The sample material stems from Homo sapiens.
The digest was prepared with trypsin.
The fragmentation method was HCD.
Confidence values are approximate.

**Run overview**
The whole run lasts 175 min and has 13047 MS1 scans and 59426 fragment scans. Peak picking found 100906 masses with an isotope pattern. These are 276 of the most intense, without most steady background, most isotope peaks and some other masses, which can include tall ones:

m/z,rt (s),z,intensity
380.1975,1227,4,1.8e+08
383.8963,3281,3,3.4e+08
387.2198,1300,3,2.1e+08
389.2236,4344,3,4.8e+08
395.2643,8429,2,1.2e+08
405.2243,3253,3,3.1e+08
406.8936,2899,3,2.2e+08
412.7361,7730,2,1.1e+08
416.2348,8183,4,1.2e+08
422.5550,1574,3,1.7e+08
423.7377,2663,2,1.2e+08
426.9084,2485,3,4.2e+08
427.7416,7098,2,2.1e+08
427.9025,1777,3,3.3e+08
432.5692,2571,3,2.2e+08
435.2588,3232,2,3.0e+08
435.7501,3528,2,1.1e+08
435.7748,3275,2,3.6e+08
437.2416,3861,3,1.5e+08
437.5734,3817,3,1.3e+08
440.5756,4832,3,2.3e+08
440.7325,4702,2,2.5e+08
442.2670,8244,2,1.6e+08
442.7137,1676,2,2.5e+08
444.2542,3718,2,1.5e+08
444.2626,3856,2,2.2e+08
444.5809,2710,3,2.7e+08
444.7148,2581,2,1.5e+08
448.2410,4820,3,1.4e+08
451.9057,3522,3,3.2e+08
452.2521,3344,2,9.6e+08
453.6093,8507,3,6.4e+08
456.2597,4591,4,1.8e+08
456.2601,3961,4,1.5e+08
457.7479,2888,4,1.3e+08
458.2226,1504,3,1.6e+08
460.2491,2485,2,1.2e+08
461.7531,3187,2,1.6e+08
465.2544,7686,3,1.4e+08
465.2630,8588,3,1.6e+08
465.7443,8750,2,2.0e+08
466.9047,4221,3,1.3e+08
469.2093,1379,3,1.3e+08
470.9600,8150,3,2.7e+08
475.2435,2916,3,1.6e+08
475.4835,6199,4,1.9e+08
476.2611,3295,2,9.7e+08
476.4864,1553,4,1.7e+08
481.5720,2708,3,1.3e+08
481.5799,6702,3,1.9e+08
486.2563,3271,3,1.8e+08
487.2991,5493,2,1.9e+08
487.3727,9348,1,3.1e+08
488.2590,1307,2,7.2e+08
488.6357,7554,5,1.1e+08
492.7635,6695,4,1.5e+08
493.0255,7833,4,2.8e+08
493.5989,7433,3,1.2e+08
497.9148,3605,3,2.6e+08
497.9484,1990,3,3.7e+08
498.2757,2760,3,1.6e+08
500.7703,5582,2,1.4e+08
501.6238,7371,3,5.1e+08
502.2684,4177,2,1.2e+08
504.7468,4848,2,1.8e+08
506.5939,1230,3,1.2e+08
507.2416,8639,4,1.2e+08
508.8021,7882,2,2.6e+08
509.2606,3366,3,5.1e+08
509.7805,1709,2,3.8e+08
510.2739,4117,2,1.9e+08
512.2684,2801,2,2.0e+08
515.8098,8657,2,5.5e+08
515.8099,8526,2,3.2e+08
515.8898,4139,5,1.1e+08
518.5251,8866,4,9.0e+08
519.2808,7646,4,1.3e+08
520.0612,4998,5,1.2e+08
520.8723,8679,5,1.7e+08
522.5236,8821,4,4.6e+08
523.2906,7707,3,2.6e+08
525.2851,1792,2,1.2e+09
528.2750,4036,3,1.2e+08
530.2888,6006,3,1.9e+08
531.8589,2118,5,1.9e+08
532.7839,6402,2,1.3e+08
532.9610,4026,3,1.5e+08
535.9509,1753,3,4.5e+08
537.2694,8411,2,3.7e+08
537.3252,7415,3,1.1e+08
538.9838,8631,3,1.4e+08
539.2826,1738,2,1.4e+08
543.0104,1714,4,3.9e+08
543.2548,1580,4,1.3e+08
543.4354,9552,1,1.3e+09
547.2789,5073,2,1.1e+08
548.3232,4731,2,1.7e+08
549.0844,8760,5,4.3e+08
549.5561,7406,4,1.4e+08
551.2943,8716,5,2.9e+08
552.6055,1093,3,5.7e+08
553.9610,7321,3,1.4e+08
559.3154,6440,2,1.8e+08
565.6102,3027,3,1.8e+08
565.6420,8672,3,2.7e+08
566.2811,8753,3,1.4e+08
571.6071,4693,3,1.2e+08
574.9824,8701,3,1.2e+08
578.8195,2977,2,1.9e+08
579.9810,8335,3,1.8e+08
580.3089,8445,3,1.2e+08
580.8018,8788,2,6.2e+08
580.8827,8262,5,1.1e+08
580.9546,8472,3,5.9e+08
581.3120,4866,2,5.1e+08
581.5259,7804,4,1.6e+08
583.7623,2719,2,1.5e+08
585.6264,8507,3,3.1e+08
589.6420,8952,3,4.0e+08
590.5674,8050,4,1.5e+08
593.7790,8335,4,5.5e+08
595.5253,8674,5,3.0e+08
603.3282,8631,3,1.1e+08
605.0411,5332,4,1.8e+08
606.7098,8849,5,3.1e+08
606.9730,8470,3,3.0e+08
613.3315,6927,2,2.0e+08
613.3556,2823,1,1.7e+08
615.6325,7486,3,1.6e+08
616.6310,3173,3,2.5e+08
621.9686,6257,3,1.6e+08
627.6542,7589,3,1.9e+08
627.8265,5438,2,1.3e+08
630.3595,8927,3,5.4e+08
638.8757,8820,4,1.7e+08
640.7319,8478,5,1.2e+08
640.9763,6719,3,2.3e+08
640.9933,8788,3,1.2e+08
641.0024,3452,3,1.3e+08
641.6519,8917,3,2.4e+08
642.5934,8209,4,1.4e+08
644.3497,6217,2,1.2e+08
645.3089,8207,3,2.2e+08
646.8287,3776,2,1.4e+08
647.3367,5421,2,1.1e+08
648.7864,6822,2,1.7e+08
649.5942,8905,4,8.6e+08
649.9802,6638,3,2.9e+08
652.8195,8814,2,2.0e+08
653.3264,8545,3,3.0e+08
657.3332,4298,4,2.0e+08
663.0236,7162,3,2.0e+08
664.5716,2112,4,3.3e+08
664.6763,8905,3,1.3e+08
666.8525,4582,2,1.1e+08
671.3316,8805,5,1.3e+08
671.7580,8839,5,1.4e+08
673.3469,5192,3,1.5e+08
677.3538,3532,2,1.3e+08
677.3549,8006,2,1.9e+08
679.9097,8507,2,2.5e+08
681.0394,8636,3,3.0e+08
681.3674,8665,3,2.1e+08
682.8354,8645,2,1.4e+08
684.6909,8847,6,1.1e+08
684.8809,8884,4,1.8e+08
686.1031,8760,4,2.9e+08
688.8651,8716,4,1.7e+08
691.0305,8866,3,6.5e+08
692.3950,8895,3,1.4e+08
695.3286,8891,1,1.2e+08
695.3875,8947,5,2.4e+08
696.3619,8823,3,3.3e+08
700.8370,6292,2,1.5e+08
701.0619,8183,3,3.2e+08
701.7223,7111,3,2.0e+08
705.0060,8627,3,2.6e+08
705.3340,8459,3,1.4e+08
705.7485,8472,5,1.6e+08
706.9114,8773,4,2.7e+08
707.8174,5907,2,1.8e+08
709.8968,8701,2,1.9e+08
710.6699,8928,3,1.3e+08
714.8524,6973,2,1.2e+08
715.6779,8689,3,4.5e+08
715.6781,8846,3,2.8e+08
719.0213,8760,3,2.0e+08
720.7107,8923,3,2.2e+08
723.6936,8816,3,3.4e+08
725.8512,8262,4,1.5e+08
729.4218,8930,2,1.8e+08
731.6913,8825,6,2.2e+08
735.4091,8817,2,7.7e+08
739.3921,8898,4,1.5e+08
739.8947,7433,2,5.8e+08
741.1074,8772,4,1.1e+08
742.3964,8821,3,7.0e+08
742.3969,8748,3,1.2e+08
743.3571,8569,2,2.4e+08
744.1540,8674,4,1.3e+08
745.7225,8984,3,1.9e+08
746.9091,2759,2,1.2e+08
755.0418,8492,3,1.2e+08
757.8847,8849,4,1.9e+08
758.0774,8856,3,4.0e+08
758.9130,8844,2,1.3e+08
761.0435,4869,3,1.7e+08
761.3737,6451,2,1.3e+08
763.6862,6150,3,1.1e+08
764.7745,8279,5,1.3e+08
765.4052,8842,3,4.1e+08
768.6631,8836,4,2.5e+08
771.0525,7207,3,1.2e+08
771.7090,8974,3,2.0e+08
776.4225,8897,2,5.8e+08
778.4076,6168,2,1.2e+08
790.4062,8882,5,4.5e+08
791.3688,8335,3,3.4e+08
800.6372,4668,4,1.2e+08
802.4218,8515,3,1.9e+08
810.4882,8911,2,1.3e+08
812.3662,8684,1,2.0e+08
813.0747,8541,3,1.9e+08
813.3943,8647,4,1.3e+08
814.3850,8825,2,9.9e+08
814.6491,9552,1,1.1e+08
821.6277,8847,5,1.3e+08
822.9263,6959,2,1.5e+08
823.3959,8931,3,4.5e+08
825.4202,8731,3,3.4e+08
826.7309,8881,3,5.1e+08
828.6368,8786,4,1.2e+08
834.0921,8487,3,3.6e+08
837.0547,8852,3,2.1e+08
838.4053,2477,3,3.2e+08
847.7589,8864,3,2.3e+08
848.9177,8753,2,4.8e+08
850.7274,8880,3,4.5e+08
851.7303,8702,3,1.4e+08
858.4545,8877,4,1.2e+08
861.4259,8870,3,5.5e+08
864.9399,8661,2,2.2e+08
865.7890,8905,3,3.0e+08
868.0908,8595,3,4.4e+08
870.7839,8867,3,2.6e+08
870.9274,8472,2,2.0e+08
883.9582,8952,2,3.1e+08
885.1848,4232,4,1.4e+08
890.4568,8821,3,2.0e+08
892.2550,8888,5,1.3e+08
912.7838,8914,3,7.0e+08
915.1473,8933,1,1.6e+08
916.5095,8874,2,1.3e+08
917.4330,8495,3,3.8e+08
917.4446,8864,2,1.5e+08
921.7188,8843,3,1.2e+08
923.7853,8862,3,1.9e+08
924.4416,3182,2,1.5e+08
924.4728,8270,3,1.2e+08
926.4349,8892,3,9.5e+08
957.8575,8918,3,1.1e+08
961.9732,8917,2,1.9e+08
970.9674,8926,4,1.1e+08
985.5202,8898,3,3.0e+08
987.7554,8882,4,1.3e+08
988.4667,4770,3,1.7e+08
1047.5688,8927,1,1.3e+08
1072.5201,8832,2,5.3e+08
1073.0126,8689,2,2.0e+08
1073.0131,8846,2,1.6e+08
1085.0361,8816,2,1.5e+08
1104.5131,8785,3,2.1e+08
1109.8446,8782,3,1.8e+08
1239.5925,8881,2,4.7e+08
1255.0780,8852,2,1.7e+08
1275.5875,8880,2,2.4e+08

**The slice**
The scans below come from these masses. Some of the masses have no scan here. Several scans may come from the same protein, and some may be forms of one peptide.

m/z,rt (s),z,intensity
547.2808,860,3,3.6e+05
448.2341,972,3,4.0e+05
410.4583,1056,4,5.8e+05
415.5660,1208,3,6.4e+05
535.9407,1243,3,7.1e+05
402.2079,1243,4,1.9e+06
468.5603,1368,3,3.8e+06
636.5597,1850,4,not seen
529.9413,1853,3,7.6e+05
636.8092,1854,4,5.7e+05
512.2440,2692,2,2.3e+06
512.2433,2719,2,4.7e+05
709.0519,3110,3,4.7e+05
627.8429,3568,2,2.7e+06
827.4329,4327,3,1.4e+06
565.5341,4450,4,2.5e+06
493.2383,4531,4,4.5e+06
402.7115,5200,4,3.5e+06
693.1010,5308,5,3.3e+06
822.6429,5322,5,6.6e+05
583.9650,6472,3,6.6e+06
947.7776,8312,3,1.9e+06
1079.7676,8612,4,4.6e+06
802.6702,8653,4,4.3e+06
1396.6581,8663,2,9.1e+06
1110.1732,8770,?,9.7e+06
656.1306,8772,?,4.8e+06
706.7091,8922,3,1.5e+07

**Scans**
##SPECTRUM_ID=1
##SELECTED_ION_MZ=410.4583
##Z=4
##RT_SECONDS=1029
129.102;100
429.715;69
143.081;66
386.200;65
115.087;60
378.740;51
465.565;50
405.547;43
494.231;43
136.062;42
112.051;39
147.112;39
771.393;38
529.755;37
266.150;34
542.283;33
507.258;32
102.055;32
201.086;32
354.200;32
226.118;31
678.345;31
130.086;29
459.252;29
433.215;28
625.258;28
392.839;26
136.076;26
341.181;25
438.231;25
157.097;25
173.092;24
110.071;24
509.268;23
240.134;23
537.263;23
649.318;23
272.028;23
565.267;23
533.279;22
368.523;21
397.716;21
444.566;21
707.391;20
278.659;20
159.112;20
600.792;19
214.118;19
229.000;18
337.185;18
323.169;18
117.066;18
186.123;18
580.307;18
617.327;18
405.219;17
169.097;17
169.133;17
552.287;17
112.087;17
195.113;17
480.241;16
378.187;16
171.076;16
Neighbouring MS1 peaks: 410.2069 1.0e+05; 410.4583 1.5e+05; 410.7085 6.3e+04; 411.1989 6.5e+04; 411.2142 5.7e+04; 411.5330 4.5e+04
Fragment assignments:
102.055  Imm-E
110.071  Imm-H
112.087  Imm-R-NH3
117.066  a_2
129.102  y_1-H2O
130.086  y_1-NH3
147.112  y_1
214.118  internal-AAA
226.118  b_3-H2O
240.134  internal-PAA
266.150  internal-PPA
323.169  b_4-H2O
337.185  internal-PPAA
341.181  b_4
354.200  y_6-CH4SO^2
386.200  y_6^2
397.716  y_7-CH4SO^2
429.715  y_7^2
433.215  y_12^3
438.231  b_5
465.565  y_13^3
494.231  y_8^2
509.268  b_6
529.755  y_9^2
537.263  internal-PPAAAE
565.267  y_10^2
580.307  b_7
600.792  y_11^2
649.318  y_12^2
707.391  y_6-CH4SO
771.393  y_6
Best match: GSVPPAAAESPSM(+15.99)HRK at M+1 - 75%; alternatively GSVPPAAAESP(+15.99)SMHRK at M+1 - 20%
From: Protein piccolo (PCLO, Q9Y6V0)

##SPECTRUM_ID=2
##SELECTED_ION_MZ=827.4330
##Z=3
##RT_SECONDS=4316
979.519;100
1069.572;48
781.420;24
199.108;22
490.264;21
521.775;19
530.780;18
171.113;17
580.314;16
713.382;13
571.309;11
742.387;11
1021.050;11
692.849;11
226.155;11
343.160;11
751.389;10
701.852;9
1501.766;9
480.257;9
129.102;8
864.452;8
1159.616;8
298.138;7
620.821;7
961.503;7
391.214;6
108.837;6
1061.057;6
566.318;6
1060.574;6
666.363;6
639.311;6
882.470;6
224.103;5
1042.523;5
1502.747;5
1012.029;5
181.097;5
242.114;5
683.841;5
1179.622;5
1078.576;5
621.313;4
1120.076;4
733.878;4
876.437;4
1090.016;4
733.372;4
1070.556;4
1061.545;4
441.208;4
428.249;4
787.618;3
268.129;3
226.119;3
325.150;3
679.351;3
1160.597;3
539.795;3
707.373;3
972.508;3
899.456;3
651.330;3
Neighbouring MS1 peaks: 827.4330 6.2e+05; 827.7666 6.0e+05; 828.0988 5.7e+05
Fragment assignments:
171.113  y_3^2
181.097  internal-PT-H2O
199.108  internal-PT
224.103  b_3-H2O
226.119  internal-PQ
226.155  y_2-H2O
242.114  b_3
325.150  b_4-H2O
343.160  b_4
391.214  y_7^2
428.249  y_4
441.208  internal-PQQS
490.264  y_9^2
539.795  y_10^2
580.314  internal-PRPTAG
639.311  internal-PTPQQS
651.330  b_14^2
666.363  y_6-H2O
692.849  b_15-H2O^2
701.852  b_15^2
742.387  b_16-H2O^2
751.389  b_16^2
781.420  y_7
864.452  y_8-H2O
882.470  y_8
961.503  y_9-H2O
972.508  y_19^2
979.519  y_9
1012.029  y_20-H2O^2
1021.050  y_20^2
1060.574  y_10-H2O
1061.057  y_21-NH3^2
1061.545  y_10-NH3
1069.572  y_21^2
1070.556  b_22^2
1078.576  y_10
1120.076  y_22^2
1159.616  y_23-H2O^2
1179.622  y_11
1501.766  b_16
Best match: GSPTPPGPRPTAGQTVPTPQQSPKP - 90%
From: Protein piccolo (PCLO, Q9Y6V0)

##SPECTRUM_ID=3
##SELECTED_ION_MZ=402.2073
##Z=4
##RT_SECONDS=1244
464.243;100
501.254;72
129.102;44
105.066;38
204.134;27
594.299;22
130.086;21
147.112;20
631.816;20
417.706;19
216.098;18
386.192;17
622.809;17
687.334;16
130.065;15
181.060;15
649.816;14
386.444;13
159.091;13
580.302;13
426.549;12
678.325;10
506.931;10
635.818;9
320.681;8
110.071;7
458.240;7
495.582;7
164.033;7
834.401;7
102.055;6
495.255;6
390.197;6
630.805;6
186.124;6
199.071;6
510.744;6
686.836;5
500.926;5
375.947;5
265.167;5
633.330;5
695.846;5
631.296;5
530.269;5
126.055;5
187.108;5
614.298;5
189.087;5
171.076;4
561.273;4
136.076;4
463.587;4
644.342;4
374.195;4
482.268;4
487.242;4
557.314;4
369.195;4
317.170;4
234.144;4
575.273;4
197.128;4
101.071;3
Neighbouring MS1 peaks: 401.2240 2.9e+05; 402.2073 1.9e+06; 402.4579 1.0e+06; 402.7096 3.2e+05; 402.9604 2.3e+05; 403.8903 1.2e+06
Fragment assignments:
101.071  Imm-Q
102.055  Imm-E
129.102  y_1-H2O
130.086  y_1-NH3
147.112  y_1
159.091  Imm-W
186.124  y_2-H2O
187.108  y_2-NH3
199.071  b_2-NH3
204.134  y_2
216.098  b_2
317.170  y_6^2
390.197  y_4
417.706  y_8^2
426.549  y_11^3
464.243  y_12^3
487.242  b_8^2
506.931  y_13^3
510.744  y_9^2
561.273  y_10^2
630.805  y_11-NH3^2
633.330  y_6
834.401  y_8
Best match: SQIRTWSNSRGEGK - 99%
From: Replication protein A 70 kDa DNA-binding subunit (RPA1, P27694)

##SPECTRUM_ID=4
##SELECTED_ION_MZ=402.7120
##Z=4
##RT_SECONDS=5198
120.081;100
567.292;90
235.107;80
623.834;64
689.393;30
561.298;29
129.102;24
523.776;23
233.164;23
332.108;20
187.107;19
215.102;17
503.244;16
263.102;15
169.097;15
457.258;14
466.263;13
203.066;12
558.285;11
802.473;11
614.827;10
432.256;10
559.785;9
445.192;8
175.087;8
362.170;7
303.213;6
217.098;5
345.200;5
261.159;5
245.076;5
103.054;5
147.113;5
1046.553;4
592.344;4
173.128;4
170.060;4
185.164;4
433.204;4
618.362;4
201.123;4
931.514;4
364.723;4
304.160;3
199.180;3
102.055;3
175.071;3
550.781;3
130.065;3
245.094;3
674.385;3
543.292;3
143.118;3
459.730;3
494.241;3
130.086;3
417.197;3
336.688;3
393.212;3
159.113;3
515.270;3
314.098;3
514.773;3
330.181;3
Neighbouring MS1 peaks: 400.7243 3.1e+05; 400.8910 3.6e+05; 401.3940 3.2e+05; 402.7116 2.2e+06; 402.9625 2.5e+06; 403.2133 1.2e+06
Fragment assignments: none
Best match: no confident match

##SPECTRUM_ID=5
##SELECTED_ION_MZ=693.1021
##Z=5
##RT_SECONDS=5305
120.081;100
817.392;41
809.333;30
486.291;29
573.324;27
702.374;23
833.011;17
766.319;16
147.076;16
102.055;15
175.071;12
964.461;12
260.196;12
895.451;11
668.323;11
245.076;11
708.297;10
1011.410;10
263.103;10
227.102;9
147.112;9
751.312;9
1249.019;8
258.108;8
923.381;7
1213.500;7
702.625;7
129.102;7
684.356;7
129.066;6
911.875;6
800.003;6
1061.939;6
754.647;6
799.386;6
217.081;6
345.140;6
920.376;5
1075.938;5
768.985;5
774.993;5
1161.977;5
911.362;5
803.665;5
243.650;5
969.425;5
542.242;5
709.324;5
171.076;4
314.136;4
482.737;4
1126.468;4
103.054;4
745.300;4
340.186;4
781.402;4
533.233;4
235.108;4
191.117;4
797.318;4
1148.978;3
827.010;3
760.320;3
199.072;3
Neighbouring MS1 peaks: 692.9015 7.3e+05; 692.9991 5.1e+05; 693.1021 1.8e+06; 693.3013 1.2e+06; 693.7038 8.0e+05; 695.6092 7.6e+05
Fragment assignments:
102.055  Imm-E
120.081  Imm-F
129.066  internal-AG
129.102  y_1-H2O
147.076  a_2
147.112  y_1
175.071  b_2
199.072  internal-ES-H2O
217.081  internal-ES
227.102  internal-PE
235.108  internal-FD-CO
243.650  y_4^2
245.076  internal-DE
258.108  b_3-H2O
260.196  y_2
263.103  internal-FD
314.136  internal-ESP
340.186  internal-PEL
345.140  b_4-H2O
482.737  y_8^2
486.291  y_4
573.324  y_5
684.356  y_6-H2O
766.319  b_20^3
799.386  y_7-H2O
809.333  b_21^3
817.392  y_7
833.011  b_22^3
920.376  b_24^3
964.461  y_8
969.425  b_17^2
1148.978  b_20^2
1213.500  b_21^2
1249.019  b_22^2
Best match: SSTSIDEDAGRRHSWHDEDDEAFDESPELK at M+1 - 90%
From: Protein piccolo (PCLO, Q9Y6V0)

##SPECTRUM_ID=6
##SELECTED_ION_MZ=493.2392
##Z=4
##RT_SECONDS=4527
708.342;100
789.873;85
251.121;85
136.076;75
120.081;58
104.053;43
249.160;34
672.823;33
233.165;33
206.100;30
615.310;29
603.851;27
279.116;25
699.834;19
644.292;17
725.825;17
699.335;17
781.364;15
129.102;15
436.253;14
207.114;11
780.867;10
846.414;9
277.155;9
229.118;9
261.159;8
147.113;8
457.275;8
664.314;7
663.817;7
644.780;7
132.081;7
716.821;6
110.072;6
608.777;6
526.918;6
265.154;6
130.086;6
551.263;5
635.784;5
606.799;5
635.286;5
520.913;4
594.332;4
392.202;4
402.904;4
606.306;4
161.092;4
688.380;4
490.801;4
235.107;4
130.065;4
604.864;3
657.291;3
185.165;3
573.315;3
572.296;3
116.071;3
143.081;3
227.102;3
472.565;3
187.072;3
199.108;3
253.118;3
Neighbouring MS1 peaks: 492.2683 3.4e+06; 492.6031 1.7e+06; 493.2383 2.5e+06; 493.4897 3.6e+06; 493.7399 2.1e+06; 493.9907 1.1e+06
Fragment assignments:
104.053  Imm-M
110.072  Imm-H
120.081  Imm-F
129.102  y_1-H2O
130.086  y_1-NH3
136.076  Imm-Y
147.113  y_1
187.072  internal-AD
207.114  internal-YA-CO
233.165  internal-FL-CO
235.107  internal-YA
249.160  internal-LY-CO
251.121  a_2
261.159  internal-FL
277.155  internal-LY
279.116  b_2
392.202  b_3
436.253  y_7^2
472.565  y_12^3
526.918  y_13^3
606.306  y_10-H2O^2
606.799  y_10-NH3^2
615.310  y_10^2
663.817  y_11-H2O^2
664.314  y_11-NH3^2
672.823  y_11^2
699.335  y_12-H2O^2
699.834  y_12-NH3^2
708.342  y_12^2
780.867  y_13-H2O^2
781.364  y_13-NH3^2
789.873  y_13^2
846.414  y_14^2
Best match: MFLYADNEDRAGRFHK - 90%
From: Vacuolar protein sorting-associated protein VTA1 homolog (VTA1, Q9NP79)

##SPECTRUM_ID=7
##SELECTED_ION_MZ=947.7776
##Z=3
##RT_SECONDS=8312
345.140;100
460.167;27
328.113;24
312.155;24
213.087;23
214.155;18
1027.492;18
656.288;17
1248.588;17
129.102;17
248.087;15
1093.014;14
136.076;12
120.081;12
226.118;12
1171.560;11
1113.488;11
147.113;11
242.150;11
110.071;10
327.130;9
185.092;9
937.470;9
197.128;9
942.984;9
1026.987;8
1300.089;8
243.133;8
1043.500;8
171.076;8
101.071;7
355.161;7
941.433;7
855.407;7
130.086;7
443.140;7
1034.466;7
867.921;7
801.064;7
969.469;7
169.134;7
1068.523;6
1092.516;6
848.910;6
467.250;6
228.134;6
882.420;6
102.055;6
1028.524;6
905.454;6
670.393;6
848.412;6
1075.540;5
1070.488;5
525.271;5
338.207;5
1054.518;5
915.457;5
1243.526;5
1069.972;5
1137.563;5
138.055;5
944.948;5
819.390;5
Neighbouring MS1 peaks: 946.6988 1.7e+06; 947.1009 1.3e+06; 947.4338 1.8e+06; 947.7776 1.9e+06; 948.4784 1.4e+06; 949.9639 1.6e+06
Fragment assignments:
101.071  a_1
102.055  Imm-E
120.081  Imm-F
129.102  y_1-H2O
130.086  y_1-NH3
147.113  y_1
214.155  a_2
242.150  b_2
338.207  b_3-NH3
467.250  b_4-NH3
819.390  y_14^2
941.433  parent-H2O^3
1034.466  y_18^2
1069.972  y_19^2
1113.488  y_20^2
1243.526  y_22^2
1300.089  y_23^2
Best match: QIIEMSADEDASGSEDDEFIRNQLK at M+1 - 85%
From: Protein piccolo (PCLO, Q9Y6V0)

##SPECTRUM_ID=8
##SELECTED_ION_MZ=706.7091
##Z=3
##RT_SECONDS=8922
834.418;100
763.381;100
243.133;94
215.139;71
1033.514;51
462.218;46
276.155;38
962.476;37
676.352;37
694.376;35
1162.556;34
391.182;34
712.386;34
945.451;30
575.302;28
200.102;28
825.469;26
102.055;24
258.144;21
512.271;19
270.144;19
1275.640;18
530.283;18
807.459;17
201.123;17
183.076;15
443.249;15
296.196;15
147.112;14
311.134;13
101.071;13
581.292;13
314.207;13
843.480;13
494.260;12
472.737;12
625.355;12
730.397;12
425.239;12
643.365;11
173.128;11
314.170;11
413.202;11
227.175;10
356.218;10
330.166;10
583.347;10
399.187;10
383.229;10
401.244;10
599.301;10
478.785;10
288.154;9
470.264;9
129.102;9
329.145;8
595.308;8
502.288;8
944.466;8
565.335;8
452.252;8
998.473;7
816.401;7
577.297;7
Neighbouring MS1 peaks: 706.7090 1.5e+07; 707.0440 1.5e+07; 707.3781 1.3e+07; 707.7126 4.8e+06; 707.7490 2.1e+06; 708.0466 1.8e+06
Fragment assignments:
101.071  Imm-Q
102.055  Imm-E
129.102  y_1-H2O
147.112  y_1
173.128  internal-TV-CO
200.102  internal-AQ
201.123  internal-TV
215.139  a_2
227.175  internal-IL
243.133  b_2
258.144  y_2-H2O
276.155  y_2
288.154  y_5^2
296.196  internal-TVL-H2O
311.134  internal-EAQ-H2O
314.170  internal-LEA
314.207  internal-TVL
329.145  internal-EAQ
330.166  b_3
356.218  internal-ILE
391.182  y_3
413.202  b_4-H2O
443.249  internal-SILE
462.218  y_4
472.737  y_9-H2O^2
502.288  a_5
512.271  b_5-H2O
530.283  b_5
575.302  y_5
625.355  b_6-H2O
643.365  b_6
676.352  y_6
712.386  b_7-H2O
730.397  b_7
763.381  y_7
816.401  y_8-H2O
825.469  b_8-H2O
834.418  y_8
843.480  b_8
944.466  y_9-H2O
945.451  y_9-NH3
962.476  y_9
1033.514  y_10
1162.556  y_11
1275.640  y_12
Best match: LESTVLSILEAQASTLADEK - 99%
From: Protein piccolo (PCLO, Q9Y6V0)

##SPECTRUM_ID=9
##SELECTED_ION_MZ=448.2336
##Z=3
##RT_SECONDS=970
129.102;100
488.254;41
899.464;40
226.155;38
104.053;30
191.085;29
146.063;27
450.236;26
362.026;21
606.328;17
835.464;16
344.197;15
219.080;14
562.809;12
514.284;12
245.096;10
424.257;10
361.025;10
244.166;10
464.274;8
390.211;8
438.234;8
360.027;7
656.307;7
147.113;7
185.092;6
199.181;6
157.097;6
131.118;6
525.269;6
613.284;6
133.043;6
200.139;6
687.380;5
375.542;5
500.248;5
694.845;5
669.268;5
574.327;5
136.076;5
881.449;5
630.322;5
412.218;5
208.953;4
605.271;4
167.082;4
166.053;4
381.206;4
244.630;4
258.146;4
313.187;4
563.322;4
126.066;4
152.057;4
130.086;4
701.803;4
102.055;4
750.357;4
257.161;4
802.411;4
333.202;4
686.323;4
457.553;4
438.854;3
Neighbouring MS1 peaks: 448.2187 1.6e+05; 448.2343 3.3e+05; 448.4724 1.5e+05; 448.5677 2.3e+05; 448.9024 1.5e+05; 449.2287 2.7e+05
Fragment assignments:
104.053  Imm-M
129.102  y_1-H2O
130.086  y_1-NH3
147.113  y_1
191.085  a_2
219.080  b_2
226.155  y_2-H2O
244.166  y_2
244.630  y_4^2
313.187  internal-SPK
344.197  y_6^2
375.542  y_10^3
412.218  internal-KPDA
424.257  y_4-CH4SO
438.234  internal-PKPD
450.236  y_8^2
488.254  y_4
514.284  y_9^2
562.809  y_10^2
574.327  y_11-CH4SO^2
606.328  y_11^2
656.307  b_6
687.380  y_6
802.411  y_7
835.464  y_8-CH4SO
881.449  y_8-H2O
899.464  y_8
Best match: MSPKPDAKPM(+15.99)PK - 99%
From: Protein piccolo (PCLO, Q9Y6V0)

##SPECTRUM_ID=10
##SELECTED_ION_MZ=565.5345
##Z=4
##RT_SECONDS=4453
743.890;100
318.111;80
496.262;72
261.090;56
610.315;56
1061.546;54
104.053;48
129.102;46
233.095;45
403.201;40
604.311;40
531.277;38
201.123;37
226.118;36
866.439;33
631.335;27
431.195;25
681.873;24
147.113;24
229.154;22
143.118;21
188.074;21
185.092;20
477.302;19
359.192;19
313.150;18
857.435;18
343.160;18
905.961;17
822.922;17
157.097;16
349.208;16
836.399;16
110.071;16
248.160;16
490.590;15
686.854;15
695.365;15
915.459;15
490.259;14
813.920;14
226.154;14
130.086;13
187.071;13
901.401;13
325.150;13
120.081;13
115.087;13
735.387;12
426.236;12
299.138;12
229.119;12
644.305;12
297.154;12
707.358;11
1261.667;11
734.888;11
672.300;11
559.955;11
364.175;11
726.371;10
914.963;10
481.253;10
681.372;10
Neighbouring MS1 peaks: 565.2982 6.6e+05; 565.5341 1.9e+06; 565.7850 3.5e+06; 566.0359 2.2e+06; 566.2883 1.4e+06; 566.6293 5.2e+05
Fragment assignments:
104.053  Imm-M
129.102  y_1-H2O
130.086  y_1-NH3
147.113  y_1
157.097  internal-PS-CO
185.092  internal-PS
187.071  internal-EG
201.123  internal-SL
226.118  internal-PQ
226.154  internal-PK
233.095  a_2
248.160  y_2
261.090  b_2
313.150  internal-PQS
318.111  b_3
343.160  internal-PSGT
349.208  y_3
403.201  a_4
426.236  internal-PQSL
431.195  b_4
477.302  y_4
496.262  y_13^3
531.277  y_9^2
610.315  y_17^3
631.335  y_11^2
644.305  a_7
672.300  b_7
686.854  y_12-NH3^2
695.365  y_12^2
707.358  y_6
734.888  y_13-H2O^2
735.387  y_13-H2O^2 13C
743.890  y_13^2
813.920  y_15-H2O^2
822.922  y_15^2
836.399  y_7
857.435  y_16-H2O^2
866.439  y_16^2
905.961  y_17-H2O^2
914.963  y_17^2
915.459  y_17^2 13C
1061.546  y_9
1261.667  y_11
Best match: MEGLPSGTPQSLPKEDDKTTK - 99%
From: Protein piccolo (PCLO, Q9Y6V0)

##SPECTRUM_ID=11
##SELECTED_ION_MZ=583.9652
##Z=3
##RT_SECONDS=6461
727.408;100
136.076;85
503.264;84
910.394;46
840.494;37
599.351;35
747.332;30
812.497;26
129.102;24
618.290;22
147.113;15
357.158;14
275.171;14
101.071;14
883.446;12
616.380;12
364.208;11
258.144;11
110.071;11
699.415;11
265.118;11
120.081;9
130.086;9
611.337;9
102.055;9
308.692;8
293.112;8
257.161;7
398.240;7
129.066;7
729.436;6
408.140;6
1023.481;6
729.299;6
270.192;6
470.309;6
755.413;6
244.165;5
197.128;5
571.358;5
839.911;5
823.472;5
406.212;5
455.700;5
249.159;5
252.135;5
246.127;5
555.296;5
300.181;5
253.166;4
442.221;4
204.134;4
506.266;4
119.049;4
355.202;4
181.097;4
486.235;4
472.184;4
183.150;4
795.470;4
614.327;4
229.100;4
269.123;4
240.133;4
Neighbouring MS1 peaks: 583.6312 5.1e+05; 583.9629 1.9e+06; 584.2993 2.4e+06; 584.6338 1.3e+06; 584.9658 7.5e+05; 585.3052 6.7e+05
Fragment assignments:
101.071  Imm-Q
102.055  Imm-E
129.102  y_1-H2O
130.086  y_1-NH3
136.076  Imm-Y
147.113  y_1
229.100  internal-PM
252.135  y_4^2
253.166  b_2-NH3
257.161  y_2-H2O
258.144  y_2-NH3
265.118  internal-YE-CO
270.192  b_2
275.171  y_2
293.112  internal-YE
300.181  b_5^2
355.202  b_6-H2O^2
357.158  internal-PMQ
364.208  b_6^2
406.212  y_3
408.140  internal-YED
455.700  y_7^2
470.309  b_4
472.184  internal-DPMQ
486.235  y_4-NH3
503.264  y_4
571.358  a_5
599.351  b_5
618.290  y_5
699.415  a_6
727.408  b_6
747.332  y_6
812.497  a_7
823.472  b_7-NH3
840.494  b_7
910.394  y_7
1023.481  y_8
Best match: IRLSEQIYEDPMQK - 99%
From: Protein piccolo (PCLO, Q9Y6V0)

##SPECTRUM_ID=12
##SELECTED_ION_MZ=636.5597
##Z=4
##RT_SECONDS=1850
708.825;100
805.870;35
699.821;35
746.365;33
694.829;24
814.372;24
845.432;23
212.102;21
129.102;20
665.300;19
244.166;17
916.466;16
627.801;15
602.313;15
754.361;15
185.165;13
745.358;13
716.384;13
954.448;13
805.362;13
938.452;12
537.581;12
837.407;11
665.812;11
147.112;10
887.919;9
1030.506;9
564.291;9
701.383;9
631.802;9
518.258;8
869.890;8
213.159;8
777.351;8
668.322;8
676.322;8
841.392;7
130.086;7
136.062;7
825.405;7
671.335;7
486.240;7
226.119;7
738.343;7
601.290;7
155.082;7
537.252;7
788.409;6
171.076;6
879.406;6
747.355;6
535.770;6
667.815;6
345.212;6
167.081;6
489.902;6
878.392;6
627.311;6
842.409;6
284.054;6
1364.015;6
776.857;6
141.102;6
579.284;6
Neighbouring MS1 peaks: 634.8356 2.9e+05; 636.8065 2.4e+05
Fragment assignments:
129.102  y_1-H2O
130.086  y_1-NH3
147.112  y_1
212.102  internal-PN
244.166  y_2
345.212  y_3
486.240  b_8^2
535.770  b_9^2
564.291  y_11^2
579.284  b_10^2
602.313  y_5
627.311  y_13-H2O^2
627.801  b_11-H2O^2
665.300  b_12^2
699.821  b_13-H2O^2
701.383  y_6
708.825  b_13^2
788.409  y_7
805.362  b_15-H2O^2
805.870  b_15-NH3^2
814.372  b_15^2
841.392  b_16-NH3^2
845.432  y_8
869.890  b_17-NH3^2
878.392  b_17^2
916.466  y_9
954.448  b_8-NH3
1030.506  y_10
Best match: RANRTEENVSDGSPNAGSVEQTPK - 99%
From: Cyclin-dependent kinase inhibitor 1B (CDKN1B, P46527)

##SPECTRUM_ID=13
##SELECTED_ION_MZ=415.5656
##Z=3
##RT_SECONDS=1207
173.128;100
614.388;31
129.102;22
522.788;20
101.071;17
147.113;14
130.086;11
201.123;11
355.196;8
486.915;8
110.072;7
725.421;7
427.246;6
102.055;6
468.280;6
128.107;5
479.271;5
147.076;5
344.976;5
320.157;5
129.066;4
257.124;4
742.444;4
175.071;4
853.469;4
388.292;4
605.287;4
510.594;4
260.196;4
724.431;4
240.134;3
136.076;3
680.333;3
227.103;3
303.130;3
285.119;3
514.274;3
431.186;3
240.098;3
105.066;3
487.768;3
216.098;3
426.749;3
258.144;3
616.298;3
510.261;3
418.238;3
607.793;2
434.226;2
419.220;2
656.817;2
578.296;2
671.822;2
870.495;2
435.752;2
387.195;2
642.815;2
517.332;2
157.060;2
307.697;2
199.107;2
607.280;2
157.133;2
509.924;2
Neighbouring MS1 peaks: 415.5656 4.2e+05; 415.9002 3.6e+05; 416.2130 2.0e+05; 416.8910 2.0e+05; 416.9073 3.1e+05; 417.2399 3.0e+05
Fragment assignments:
101.071  Imm-Q
102.055  Imm-E
129.102  y_1-H2O
130.086  y_1-NH3
147.076  internal-SS-CO
147.113  y_1
157.060  internal-SS-H2O
173.128  a_2
175.071  internal-SS
199.107  internal-PE-CO
201.123  b_2
216.098  internal-SQ
227.103  internal-PE
240.134  internal-EK-H2O
257.124  internal-QQ
258.144  internal-EK
260.196  y_2
285.119  internal-SSQ-H2O
303.130  internal-SSQ
307.697  y_5^2
355.196  internal-PEK
388.292  y_3
426.749  y_7-H2O^2
427.246  y_7-NH3^2
431.186  internal-SSQQ
435.752  y_7^2
468.280  internal-PEKI
479.271  y_8^2
514.274  y_9-NH3^2
517.332  y_4
522.788  y_9^2
614.388  y_5
724.431  y_6-H2O
725.421  y_6-NH3
742.444  y_6
853.469  y_7-NH3
870.495  y_7
Best match: SISSQQPEKIK - 99%
From: Protein piccolo (PCLO, Q9Y6V0)

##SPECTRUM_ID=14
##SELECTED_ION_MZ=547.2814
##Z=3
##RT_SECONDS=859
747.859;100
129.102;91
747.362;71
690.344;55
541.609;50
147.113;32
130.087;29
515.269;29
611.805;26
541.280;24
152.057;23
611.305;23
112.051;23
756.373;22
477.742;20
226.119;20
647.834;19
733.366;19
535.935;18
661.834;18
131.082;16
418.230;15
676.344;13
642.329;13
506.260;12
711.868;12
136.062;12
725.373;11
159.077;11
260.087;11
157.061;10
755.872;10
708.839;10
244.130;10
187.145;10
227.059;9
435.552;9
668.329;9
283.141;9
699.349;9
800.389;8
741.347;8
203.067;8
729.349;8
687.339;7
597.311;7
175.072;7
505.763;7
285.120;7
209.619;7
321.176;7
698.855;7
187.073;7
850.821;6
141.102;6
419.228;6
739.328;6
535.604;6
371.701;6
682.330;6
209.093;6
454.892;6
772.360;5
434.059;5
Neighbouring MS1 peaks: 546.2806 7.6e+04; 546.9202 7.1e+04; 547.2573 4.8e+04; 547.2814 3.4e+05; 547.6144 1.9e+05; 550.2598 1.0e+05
Fragment assignments:
129.102  y_1-H2O
130.087  y_1-NH3
131.082  y_2^2
147.113  y_1
244.130  y_2-NH3
371.701  b_7^2
419.228  y_4
505.763  b_10^2
541.280  parent-H2O^3
541.609  parent-NH3^3
611.305  b_12^2
611.805  b_12^2 13C
642.329  y_13^2
661.834  b_13^2
687.339  y_7
690.344  b_14^2
711.868  y_14-NH3^2
725.373  b_7-NH3
747.362  b_15^2
747.859  b_15^2 13C
Best match: (+42.01)-ASRGATRPNGPNTGNK - 99%
From: Ras-related protein Rab-5A (RAB5A, P20339)

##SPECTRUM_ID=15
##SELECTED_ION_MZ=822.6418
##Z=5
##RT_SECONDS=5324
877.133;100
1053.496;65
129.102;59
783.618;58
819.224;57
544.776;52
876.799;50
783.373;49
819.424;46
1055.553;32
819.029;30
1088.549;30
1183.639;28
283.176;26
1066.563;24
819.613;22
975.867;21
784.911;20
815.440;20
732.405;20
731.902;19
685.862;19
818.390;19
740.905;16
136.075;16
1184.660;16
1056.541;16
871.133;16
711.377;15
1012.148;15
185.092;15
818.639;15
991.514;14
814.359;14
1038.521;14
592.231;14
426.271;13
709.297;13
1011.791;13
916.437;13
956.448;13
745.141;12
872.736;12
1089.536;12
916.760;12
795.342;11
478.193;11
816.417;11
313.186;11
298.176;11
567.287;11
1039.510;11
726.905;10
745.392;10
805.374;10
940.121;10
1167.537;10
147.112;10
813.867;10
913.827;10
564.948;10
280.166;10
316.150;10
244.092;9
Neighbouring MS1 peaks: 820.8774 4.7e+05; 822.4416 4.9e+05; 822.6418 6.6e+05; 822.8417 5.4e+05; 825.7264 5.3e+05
Fragment assignments:
129.102  y_1-H2O
147.112  y_1
280.166  internal-PSL-H2O
283.176  internal-PGK
298.176  internal-PSL
313.186  internal-KPS
316.150  internal-ESV
426.271  internal-KPSL
544.776  y_10^2
567.287  y_5
685.862  y_13^2
711.377  y_20^3
731.902  b_14-H2O^2
732.405  b_14-H2O^2 13C
740.905  b_14^2
784.911  y_15^2
815.440  y_23^3
819.029  parent-NH3^5
819.224  parent-NH3^5 13C
819.424  parent-NH3^5 13C2
876.799  y_25^3
877.133  y_25^3 13C
1038.521  b_10-NH3
1055.553  b_10
1066.563  y_20^2
1088.549  y_10
1183.639  b_11
Best match: QADIVRGESVKPSLPSPSKPPIQQPTPGKPPAQQPGHEK at M+1 - 90%
From: Protein piccolo (PCLO, Q9Y6V0)

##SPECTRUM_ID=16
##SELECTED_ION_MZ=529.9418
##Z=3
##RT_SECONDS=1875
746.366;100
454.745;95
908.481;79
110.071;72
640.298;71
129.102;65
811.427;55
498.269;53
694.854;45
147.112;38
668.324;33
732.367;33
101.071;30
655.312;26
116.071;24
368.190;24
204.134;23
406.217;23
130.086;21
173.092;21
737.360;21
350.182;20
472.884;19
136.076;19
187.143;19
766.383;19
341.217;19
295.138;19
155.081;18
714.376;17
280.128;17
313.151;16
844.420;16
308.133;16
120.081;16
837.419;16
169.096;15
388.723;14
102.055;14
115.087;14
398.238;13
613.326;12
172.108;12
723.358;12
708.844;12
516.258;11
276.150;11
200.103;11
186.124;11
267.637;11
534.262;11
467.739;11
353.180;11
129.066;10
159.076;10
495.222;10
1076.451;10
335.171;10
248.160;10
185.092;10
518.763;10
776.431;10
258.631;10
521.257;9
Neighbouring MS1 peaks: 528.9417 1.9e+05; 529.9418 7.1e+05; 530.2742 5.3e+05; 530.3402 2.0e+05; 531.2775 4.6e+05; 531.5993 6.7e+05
Fragment assignments:
101.071  a_1
129.102  y_1-H2O
130.086  y_1-NH3
147.112  y_1
172.108  a_2
200.103  b_2
280.128  b_3-NH3
295.138  internal-PSQ-H2O
313.151  internal-PSQ
341.217  y_3
350.182  b_4-H2O
353.180  internal-PAPS
368.190  b_4
398.238  y_4
406.217  y_8^2
454.745  y_9^2
534.262  b_6-H2O
613.326  y_6
694.854  y_14^2
714.376  y_7
811.427  y_8
908.481  y_9
Best match: QAPAPSQPPTSQGPPK - 99%
From: Protein piccolo (PCLO, Q9Y6V0)

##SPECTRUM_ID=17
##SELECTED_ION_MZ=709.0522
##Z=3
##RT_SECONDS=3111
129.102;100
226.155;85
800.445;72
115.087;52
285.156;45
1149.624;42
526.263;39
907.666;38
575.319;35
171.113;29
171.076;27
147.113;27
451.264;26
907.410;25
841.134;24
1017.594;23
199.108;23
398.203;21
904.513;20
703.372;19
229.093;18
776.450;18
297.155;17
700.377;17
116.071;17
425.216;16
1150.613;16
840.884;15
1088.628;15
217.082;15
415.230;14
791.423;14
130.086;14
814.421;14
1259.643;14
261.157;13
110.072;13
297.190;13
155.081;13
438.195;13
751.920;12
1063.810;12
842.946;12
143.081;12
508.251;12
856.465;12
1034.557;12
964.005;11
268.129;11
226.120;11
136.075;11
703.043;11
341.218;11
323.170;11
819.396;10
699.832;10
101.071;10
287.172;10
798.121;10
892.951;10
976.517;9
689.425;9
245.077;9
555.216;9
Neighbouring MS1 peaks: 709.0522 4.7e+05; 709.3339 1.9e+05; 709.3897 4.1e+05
Fragment assignments:
101.071  Imm-Q
116.071  y_1
171.113  y_3^2
199.108  b_2
226.120  internal-GPA
226.155  y_2-H2O
285.156  internal-QVG
297.155  internal-PAQ
297.190  internal-PAK
323.170  internal-PGPA
341.218  y_3
398.203  b_4
425.216  internal-PAQQ
451.264  internal-PGPAK
508.251  b_5-H2O
526.263  b_5
575.319  y_11^2
700.377  b_14^2
703.043  parent-H2O^3
703.372  parent-NH3^3
751.920  y_15^2
800.445  y_16^2
976.517  b_10
1034.557  y_10-H2O
1149.624  y_11
Best match: TPAQQPGPAKPPTQQVGTPKP - 90%
From: Protein piccolo (PCLO, Q9Y6V0)

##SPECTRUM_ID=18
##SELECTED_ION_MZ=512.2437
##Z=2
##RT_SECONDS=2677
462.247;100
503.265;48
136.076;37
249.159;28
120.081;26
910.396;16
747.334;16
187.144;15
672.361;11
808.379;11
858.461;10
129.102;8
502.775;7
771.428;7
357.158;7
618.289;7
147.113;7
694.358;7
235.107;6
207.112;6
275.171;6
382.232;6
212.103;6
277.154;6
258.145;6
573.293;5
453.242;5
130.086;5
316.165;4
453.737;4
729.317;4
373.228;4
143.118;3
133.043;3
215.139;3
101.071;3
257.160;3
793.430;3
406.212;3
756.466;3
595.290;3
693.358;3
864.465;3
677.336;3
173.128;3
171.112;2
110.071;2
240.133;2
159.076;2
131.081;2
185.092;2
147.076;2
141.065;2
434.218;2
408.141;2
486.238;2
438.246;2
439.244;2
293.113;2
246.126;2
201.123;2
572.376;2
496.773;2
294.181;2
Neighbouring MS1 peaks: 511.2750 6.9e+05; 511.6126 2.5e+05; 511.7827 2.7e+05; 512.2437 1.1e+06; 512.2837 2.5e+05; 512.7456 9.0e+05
Compared with scan 11, the neutral mass is about 726.40 Da lighter. Recurring here: that scan's y_1, y_2, y_3, y_4, y_6 and y_7.
Fragment assignments:
101.071  Imm-Q
129.102  y_1-H2O
130.086  y_1-NH3
136.076  Imm-Y
147.113  y_1
249.159  a_2
257.160  y_2-H2O
258.145  y_2-NH3
275.171  y_2
277.154  b_2
357.158  internal-PMQ
406.212  y_3
408.141  internal-YED
486.238  y_4-NH3
503.265  y_4
729.317  y_6-H2O
747.334  y_6
910.396  y_7
Best match: IYEDPMQK - 99%
From: Protein piccolo (PCLO, Q9Y6V0)

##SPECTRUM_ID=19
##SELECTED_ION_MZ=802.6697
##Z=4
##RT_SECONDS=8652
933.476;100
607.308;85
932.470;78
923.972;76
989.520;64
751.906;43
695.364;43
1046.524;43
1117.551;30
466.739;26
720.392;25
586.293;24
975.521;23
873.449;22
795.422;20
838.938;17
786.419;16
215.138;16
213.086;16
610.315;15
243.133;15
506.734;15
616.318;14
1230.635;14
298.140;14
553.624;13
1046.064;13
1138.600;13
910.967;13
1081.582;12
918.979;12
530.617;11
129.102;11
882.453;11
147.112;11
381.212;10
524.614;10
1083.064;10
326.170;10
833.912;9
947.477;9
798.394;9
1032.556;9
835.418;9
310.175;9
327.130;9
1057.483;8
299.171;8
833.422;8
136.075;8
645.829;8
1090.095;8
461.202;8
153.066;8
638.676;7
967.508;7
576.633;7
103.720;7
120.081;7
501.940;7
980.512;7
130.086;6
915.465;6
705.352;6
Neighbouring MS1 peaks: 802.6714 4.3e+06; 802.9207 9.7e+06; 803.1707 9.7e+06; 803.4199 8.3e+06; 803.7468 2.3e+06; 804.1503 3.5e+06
Fragment assignments:
120.081  Imm-F
129.102  y_1-H2O
130.086  y_1-NH3
136.075  Imm-Y
147.112  y_1
213.086  internal-PD
215.138  internal-TI
298.140  internal-PEA
299.171  internal-IAN
310.175  y_2
326.170  internal-PDI
327.130  internal-NPD
381.212  y_3
461.202  internal-PEAY
466.739  y_8^2
530.617  b_16^3
586.293  b_6
607.308  y_5
645.829  b_13^2
695.364  b_14^2
720.392  y_6
751.906  b_15^2
786.419  b_16-H2O^2
795.422  b_16^2
835.418  y_7
838.938  b_17^2
873.449  b_18-H2O^2
882.453  b_18^2
923.972  b_19-H2O^2
932.470  y_8
980.512  b_20-H2O^2
989.520  b_20^2
1046.064  b_21^2
1081.582  b_22^2
1117.551  y_10
1138.600  b_23^2
1230.635  y_11
Best match: GARVSDFGGRSLSVLSSSTIIANPDIPEAYK - 99%
From: Replication protein A 70 kDa DNA-binding subunit (RPA1, P27694)

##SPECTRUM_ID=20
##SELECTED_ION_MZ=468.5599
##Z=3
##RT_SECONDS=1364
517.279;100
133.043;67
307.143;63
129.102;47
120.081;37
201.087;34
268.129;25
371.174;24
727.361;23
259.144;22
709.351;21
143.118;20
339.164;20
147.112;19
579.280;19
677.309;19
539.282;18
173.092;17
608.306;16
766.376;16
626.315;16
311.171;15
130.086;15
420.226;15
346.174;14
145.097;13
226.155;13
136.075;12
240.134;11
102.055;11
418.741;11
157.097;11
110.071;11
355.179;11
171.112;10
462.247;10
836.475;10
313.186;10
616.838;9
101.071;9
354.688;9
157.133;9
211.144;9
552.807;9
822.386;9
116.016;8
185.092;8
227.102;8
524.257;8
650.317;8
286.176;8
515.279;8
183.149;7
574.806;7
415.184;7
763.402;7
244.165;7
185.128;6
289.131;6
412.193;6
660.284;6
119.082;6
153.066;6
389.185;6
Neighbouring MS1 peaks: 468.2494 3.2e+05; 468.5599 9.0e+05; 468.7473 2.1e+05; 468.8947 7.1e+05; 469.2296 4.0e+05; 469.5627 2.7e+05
Fragment assignments:
102.055  Imm-E
129.102  y_1-H2O
130.086  y_1-NH3
133.043  Imm-C(cam)
147.112  y_1
157.097  b_3^2
183.149  internal-PL-CO
185.092  b_2
211.144  internal-PL
226.155  internal-PK
227.102  internal-PE
259.144  y_4^2
289.131  y_2-H2O
307.143  y_2
313.186  b_3
355.179  b_7-H2O^2
371.174  internal-C(+57.02)PL
415.184  internal-PEST
420.226  y_3
517.279  y_4
539.282  b_5
608.306  b_6-H2O
626.315  b_6
660.284  y_5-NH3
677.309  y_5
709.351  b_7-H2O
727.361  b_7
Best match: SPKPESTC(+57.02)PLC(+57.02)K - 99%
From: Protein piccolo (PCLO, Q9Y6V0)

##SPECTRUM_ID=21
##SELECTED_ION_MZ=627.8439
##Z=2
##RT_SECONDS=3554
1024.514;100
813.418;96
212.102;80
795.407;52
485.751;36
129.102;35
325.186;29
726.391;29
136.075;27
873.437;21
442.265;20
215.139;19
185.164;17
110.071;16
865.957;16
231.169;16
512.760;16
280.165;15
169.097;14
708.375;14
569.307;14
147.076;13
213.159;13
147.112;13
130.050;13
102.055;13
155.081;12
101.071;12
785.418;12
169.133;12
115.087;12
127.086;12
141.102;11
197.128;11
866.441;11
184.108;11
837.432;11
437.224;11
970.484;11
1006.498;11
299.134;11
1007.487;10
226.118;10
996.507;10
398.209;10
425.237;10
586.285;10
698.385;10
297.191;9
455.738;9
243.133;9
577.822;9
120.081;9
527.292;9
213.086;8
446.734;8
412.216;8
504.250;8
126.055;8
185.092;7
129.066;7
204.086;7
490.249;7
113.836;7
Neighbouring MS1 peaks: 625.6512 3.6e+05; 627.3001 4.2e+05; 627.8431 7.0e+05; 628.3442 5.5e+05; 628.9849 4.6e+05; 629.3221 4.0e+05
Fragment assignments:
101.071  Imm-Q
102.055  a_1
184.108  internal-PN-CO
185.092  internal-SP
212.102  internal-PN
213.159  y_2-H2O
215.139  a_2
231.169  y_2
243.133  b_2
299.134  internal-SPN
325.186  internal-PNI
398.209  b_7-H2O^2
412.216  internal-SPNI
425.237  y_4-NH3
442.265  y_4
446.734  b_8-H2O^2
455.738  b_8^2
504.250  b_9-NH3^2
512.760  b_9^2
527.292  b_4
569.307  b_10^2
708.375  b_6-H2O
726.391  b_6
795.407  b_7-H2O
813.418  b_7
1006.498  b_9-H2O
1007.487  b_9-NH3
1024.514  b_9
Best match: ELQRQASPNIV - 99%
From: Ras-related protein Rab-5A (RAB5A, P20339) (or a close relative)

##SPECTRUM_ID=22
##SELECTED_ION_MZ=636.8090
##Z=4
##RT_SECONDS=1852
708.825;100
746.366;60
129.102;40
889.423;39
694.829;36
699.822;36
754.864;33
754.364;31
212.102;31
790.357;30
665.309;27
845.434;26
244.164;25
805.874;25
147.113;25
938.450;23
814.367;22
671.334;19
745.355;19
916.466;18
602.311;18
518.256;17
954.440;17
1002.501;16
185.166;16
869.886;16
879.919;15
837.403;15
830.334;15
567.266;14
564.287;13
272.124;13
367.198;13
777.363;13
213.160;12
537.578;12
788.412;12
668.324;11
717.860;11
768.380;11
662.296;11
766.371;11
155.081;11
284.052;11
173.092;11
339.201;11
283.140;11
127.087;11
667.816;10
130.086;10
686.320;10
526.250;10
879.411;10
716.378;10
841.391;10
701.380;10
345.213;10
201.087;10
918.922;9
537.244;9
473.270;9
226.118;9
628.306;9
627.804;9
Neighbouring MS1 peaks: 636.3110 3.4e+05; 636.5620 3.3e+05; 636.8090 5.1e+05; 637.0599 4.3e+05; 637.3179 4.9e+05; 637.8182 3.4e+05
Fragment assignments:
129.102  y_1-H2O
130.086  y_1-NH3
147.113  y_1
244.164  y_2
283.140  internal-PNA
345.213  y_3
473.270  y_4
564.287  y_11^2
602.311  y_5
665.309  b_12^2
699.822  b_13-H2O^2
701.380  y_6
708.825  b_13^2
788.412  y_7
814.367  b_15^2
845.434  y_8
869.886  b_17-NH3^2
916.466  y_9
954.440  b_8-NH3
Best match: RANRTEENVSDGSPNAGSVEQTPK at M+1 - 90%
From: Cyclin-dependent kinase inhibitor 1B (CDKN1B, P46527)

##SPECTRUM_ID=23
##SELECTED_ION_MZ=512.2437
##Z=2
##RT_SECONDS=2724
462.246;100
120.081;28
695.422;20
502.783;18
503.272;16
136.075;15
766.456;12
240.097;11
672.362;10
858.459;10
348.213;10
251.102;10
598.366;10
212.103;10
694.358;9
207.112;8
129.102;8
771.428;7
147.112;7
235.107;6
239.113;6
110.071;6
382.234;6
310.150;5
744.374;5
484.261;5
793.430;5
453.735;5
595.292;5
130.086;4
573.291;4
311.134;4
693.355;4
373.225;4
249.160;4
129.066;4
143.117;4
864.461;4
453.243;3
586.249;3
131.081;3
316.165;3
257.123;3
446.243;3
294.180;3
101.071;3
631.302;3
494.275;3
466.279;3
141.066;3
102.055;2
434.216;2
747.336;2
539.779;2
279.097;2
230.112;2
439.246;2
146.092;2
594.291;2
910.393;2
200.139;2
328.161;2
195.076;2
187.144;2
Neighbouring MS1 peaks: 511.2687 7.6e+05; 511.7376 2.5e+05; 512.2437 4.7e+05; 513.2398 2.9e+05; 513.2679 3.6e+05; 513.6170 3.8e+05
The same precursor as scan 18. Recurring here: that scan's y_1, y_4, y_6 and y_7.
Fragment assignments:
101.071  Imm-Q
102.055  Imm-E
129.102  y_1-H2O
130.086  y_1-NH3
136.075  Imm-Y
147.112  y_1
249.160  a_2
503.272  y_4
747.336  y_6
910.393  y_7
Best match: IYEDPMQK - 70%
From: Protein piccolo (PCLO, Q9Y6V0), if the peptide is right

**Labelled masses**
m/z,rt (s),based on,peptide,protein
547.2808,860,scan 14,(+42.01)-ASRGATRPNGPNTGNK,RAB5A
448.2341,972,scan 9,MSPKPDAKPM(+15.99)PK,PCLO
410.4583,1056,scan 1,GSVPPAAAESPSM(+15.99)HRK at M+1 (site uncertain),PCLO
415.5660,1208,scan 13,SISSQQPEKIK,PCLO
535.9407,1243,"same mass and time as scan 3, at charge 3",SQIRTWSNSRGEGK,RPA1
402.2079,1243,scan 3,SQIRTWSNSRGEGK,RPA1
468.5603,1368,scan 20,SPKPESTC(+57.02)PLC(+57.02)K,PCLO
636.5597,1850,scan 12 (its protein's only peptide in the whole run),RANRTEENVSDGSPNAGSVEQTPK,CDKN1B (rests on one peptide)
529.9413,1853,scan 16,QAPAPSQPPTSQGPPK,PCLO
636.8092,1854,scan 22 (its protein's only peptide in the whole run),RANRTEENVSDGSPNAGSVEQTPK at M+1,CDKN1B (rests on one peptide)
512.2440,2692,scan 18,IYEDPMQK,PCLO
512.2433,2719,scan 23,IYEDPMQK (uncertain),"PCLO, if the peptide is right"
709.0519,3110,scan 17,TPAQQPGPAKPPTQQVGTPKP,PCLO
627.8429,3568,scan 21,ELQRQASPNIV,RAB5A (or a close relative)
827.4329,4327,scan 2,GSPTPPGPRPTAGQTVPTPQQSPKP,PCLO
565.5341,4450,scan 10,MEGLPSGTPQSLPKEDDKTTK,PCLO
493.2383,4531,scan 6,MFLYADNEDRAGRFHK,VTA1
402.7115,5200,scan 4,unknown,-
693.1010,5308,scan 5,SSTSIDEDAGRRHSWHDEDDEAFDESPELK at M+1,PCLO
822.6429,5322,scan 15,QADIVRGESVKPSLPSPSKPPIQQPTPGKPPAQQPGHEK at M+1,PCLO
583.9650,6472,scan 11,IRLSEQIYEDPMQK,PCLO
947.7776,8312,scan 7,QIIEMSADEDASGSEDDEFIRNQLK at M+1,PCLO
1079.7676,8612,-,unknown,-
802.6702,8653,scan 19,GARVSDFGGRSLSVLSSSTIIANPDIPEAYK,RPA1
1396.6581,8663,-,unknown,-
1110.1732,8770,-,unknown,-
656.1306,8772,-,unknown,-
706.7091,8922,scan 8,LESTVLSILEAQASTLADEK,PCLO

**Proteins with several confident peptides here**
- Scans 1, 2, 5, 7, 8, 9, 10, 11, 13, 15, 16, 17, 18 and 20: 14 peptides of Protein piccolo (PCLO, Q9Y6V0). These scans cover residues 69-84, 238-248, 285-323, 400-420, 862-898, 966-981, 1052-1063, 1295-1315, 1412-1431, 1559-1583, 1615-1644 and 1993-2006 of its 5142 residues. Scan 23 may belong here too.
- Scans 3 and 19: 2 peptides of Replication protein A 70 kDa DNA-binding subunit (RPA1, P27694). These scans cover residues 207-220 and 380-410 of its 616 residues.
- Scans 14 and 21: 2 peptides of Ras-related protein Rab-5A (RAB5A, P20339). These scans cover residues 2-17 and 117-127 of its 215 residues. 1 of the peptides could also come from a close relative.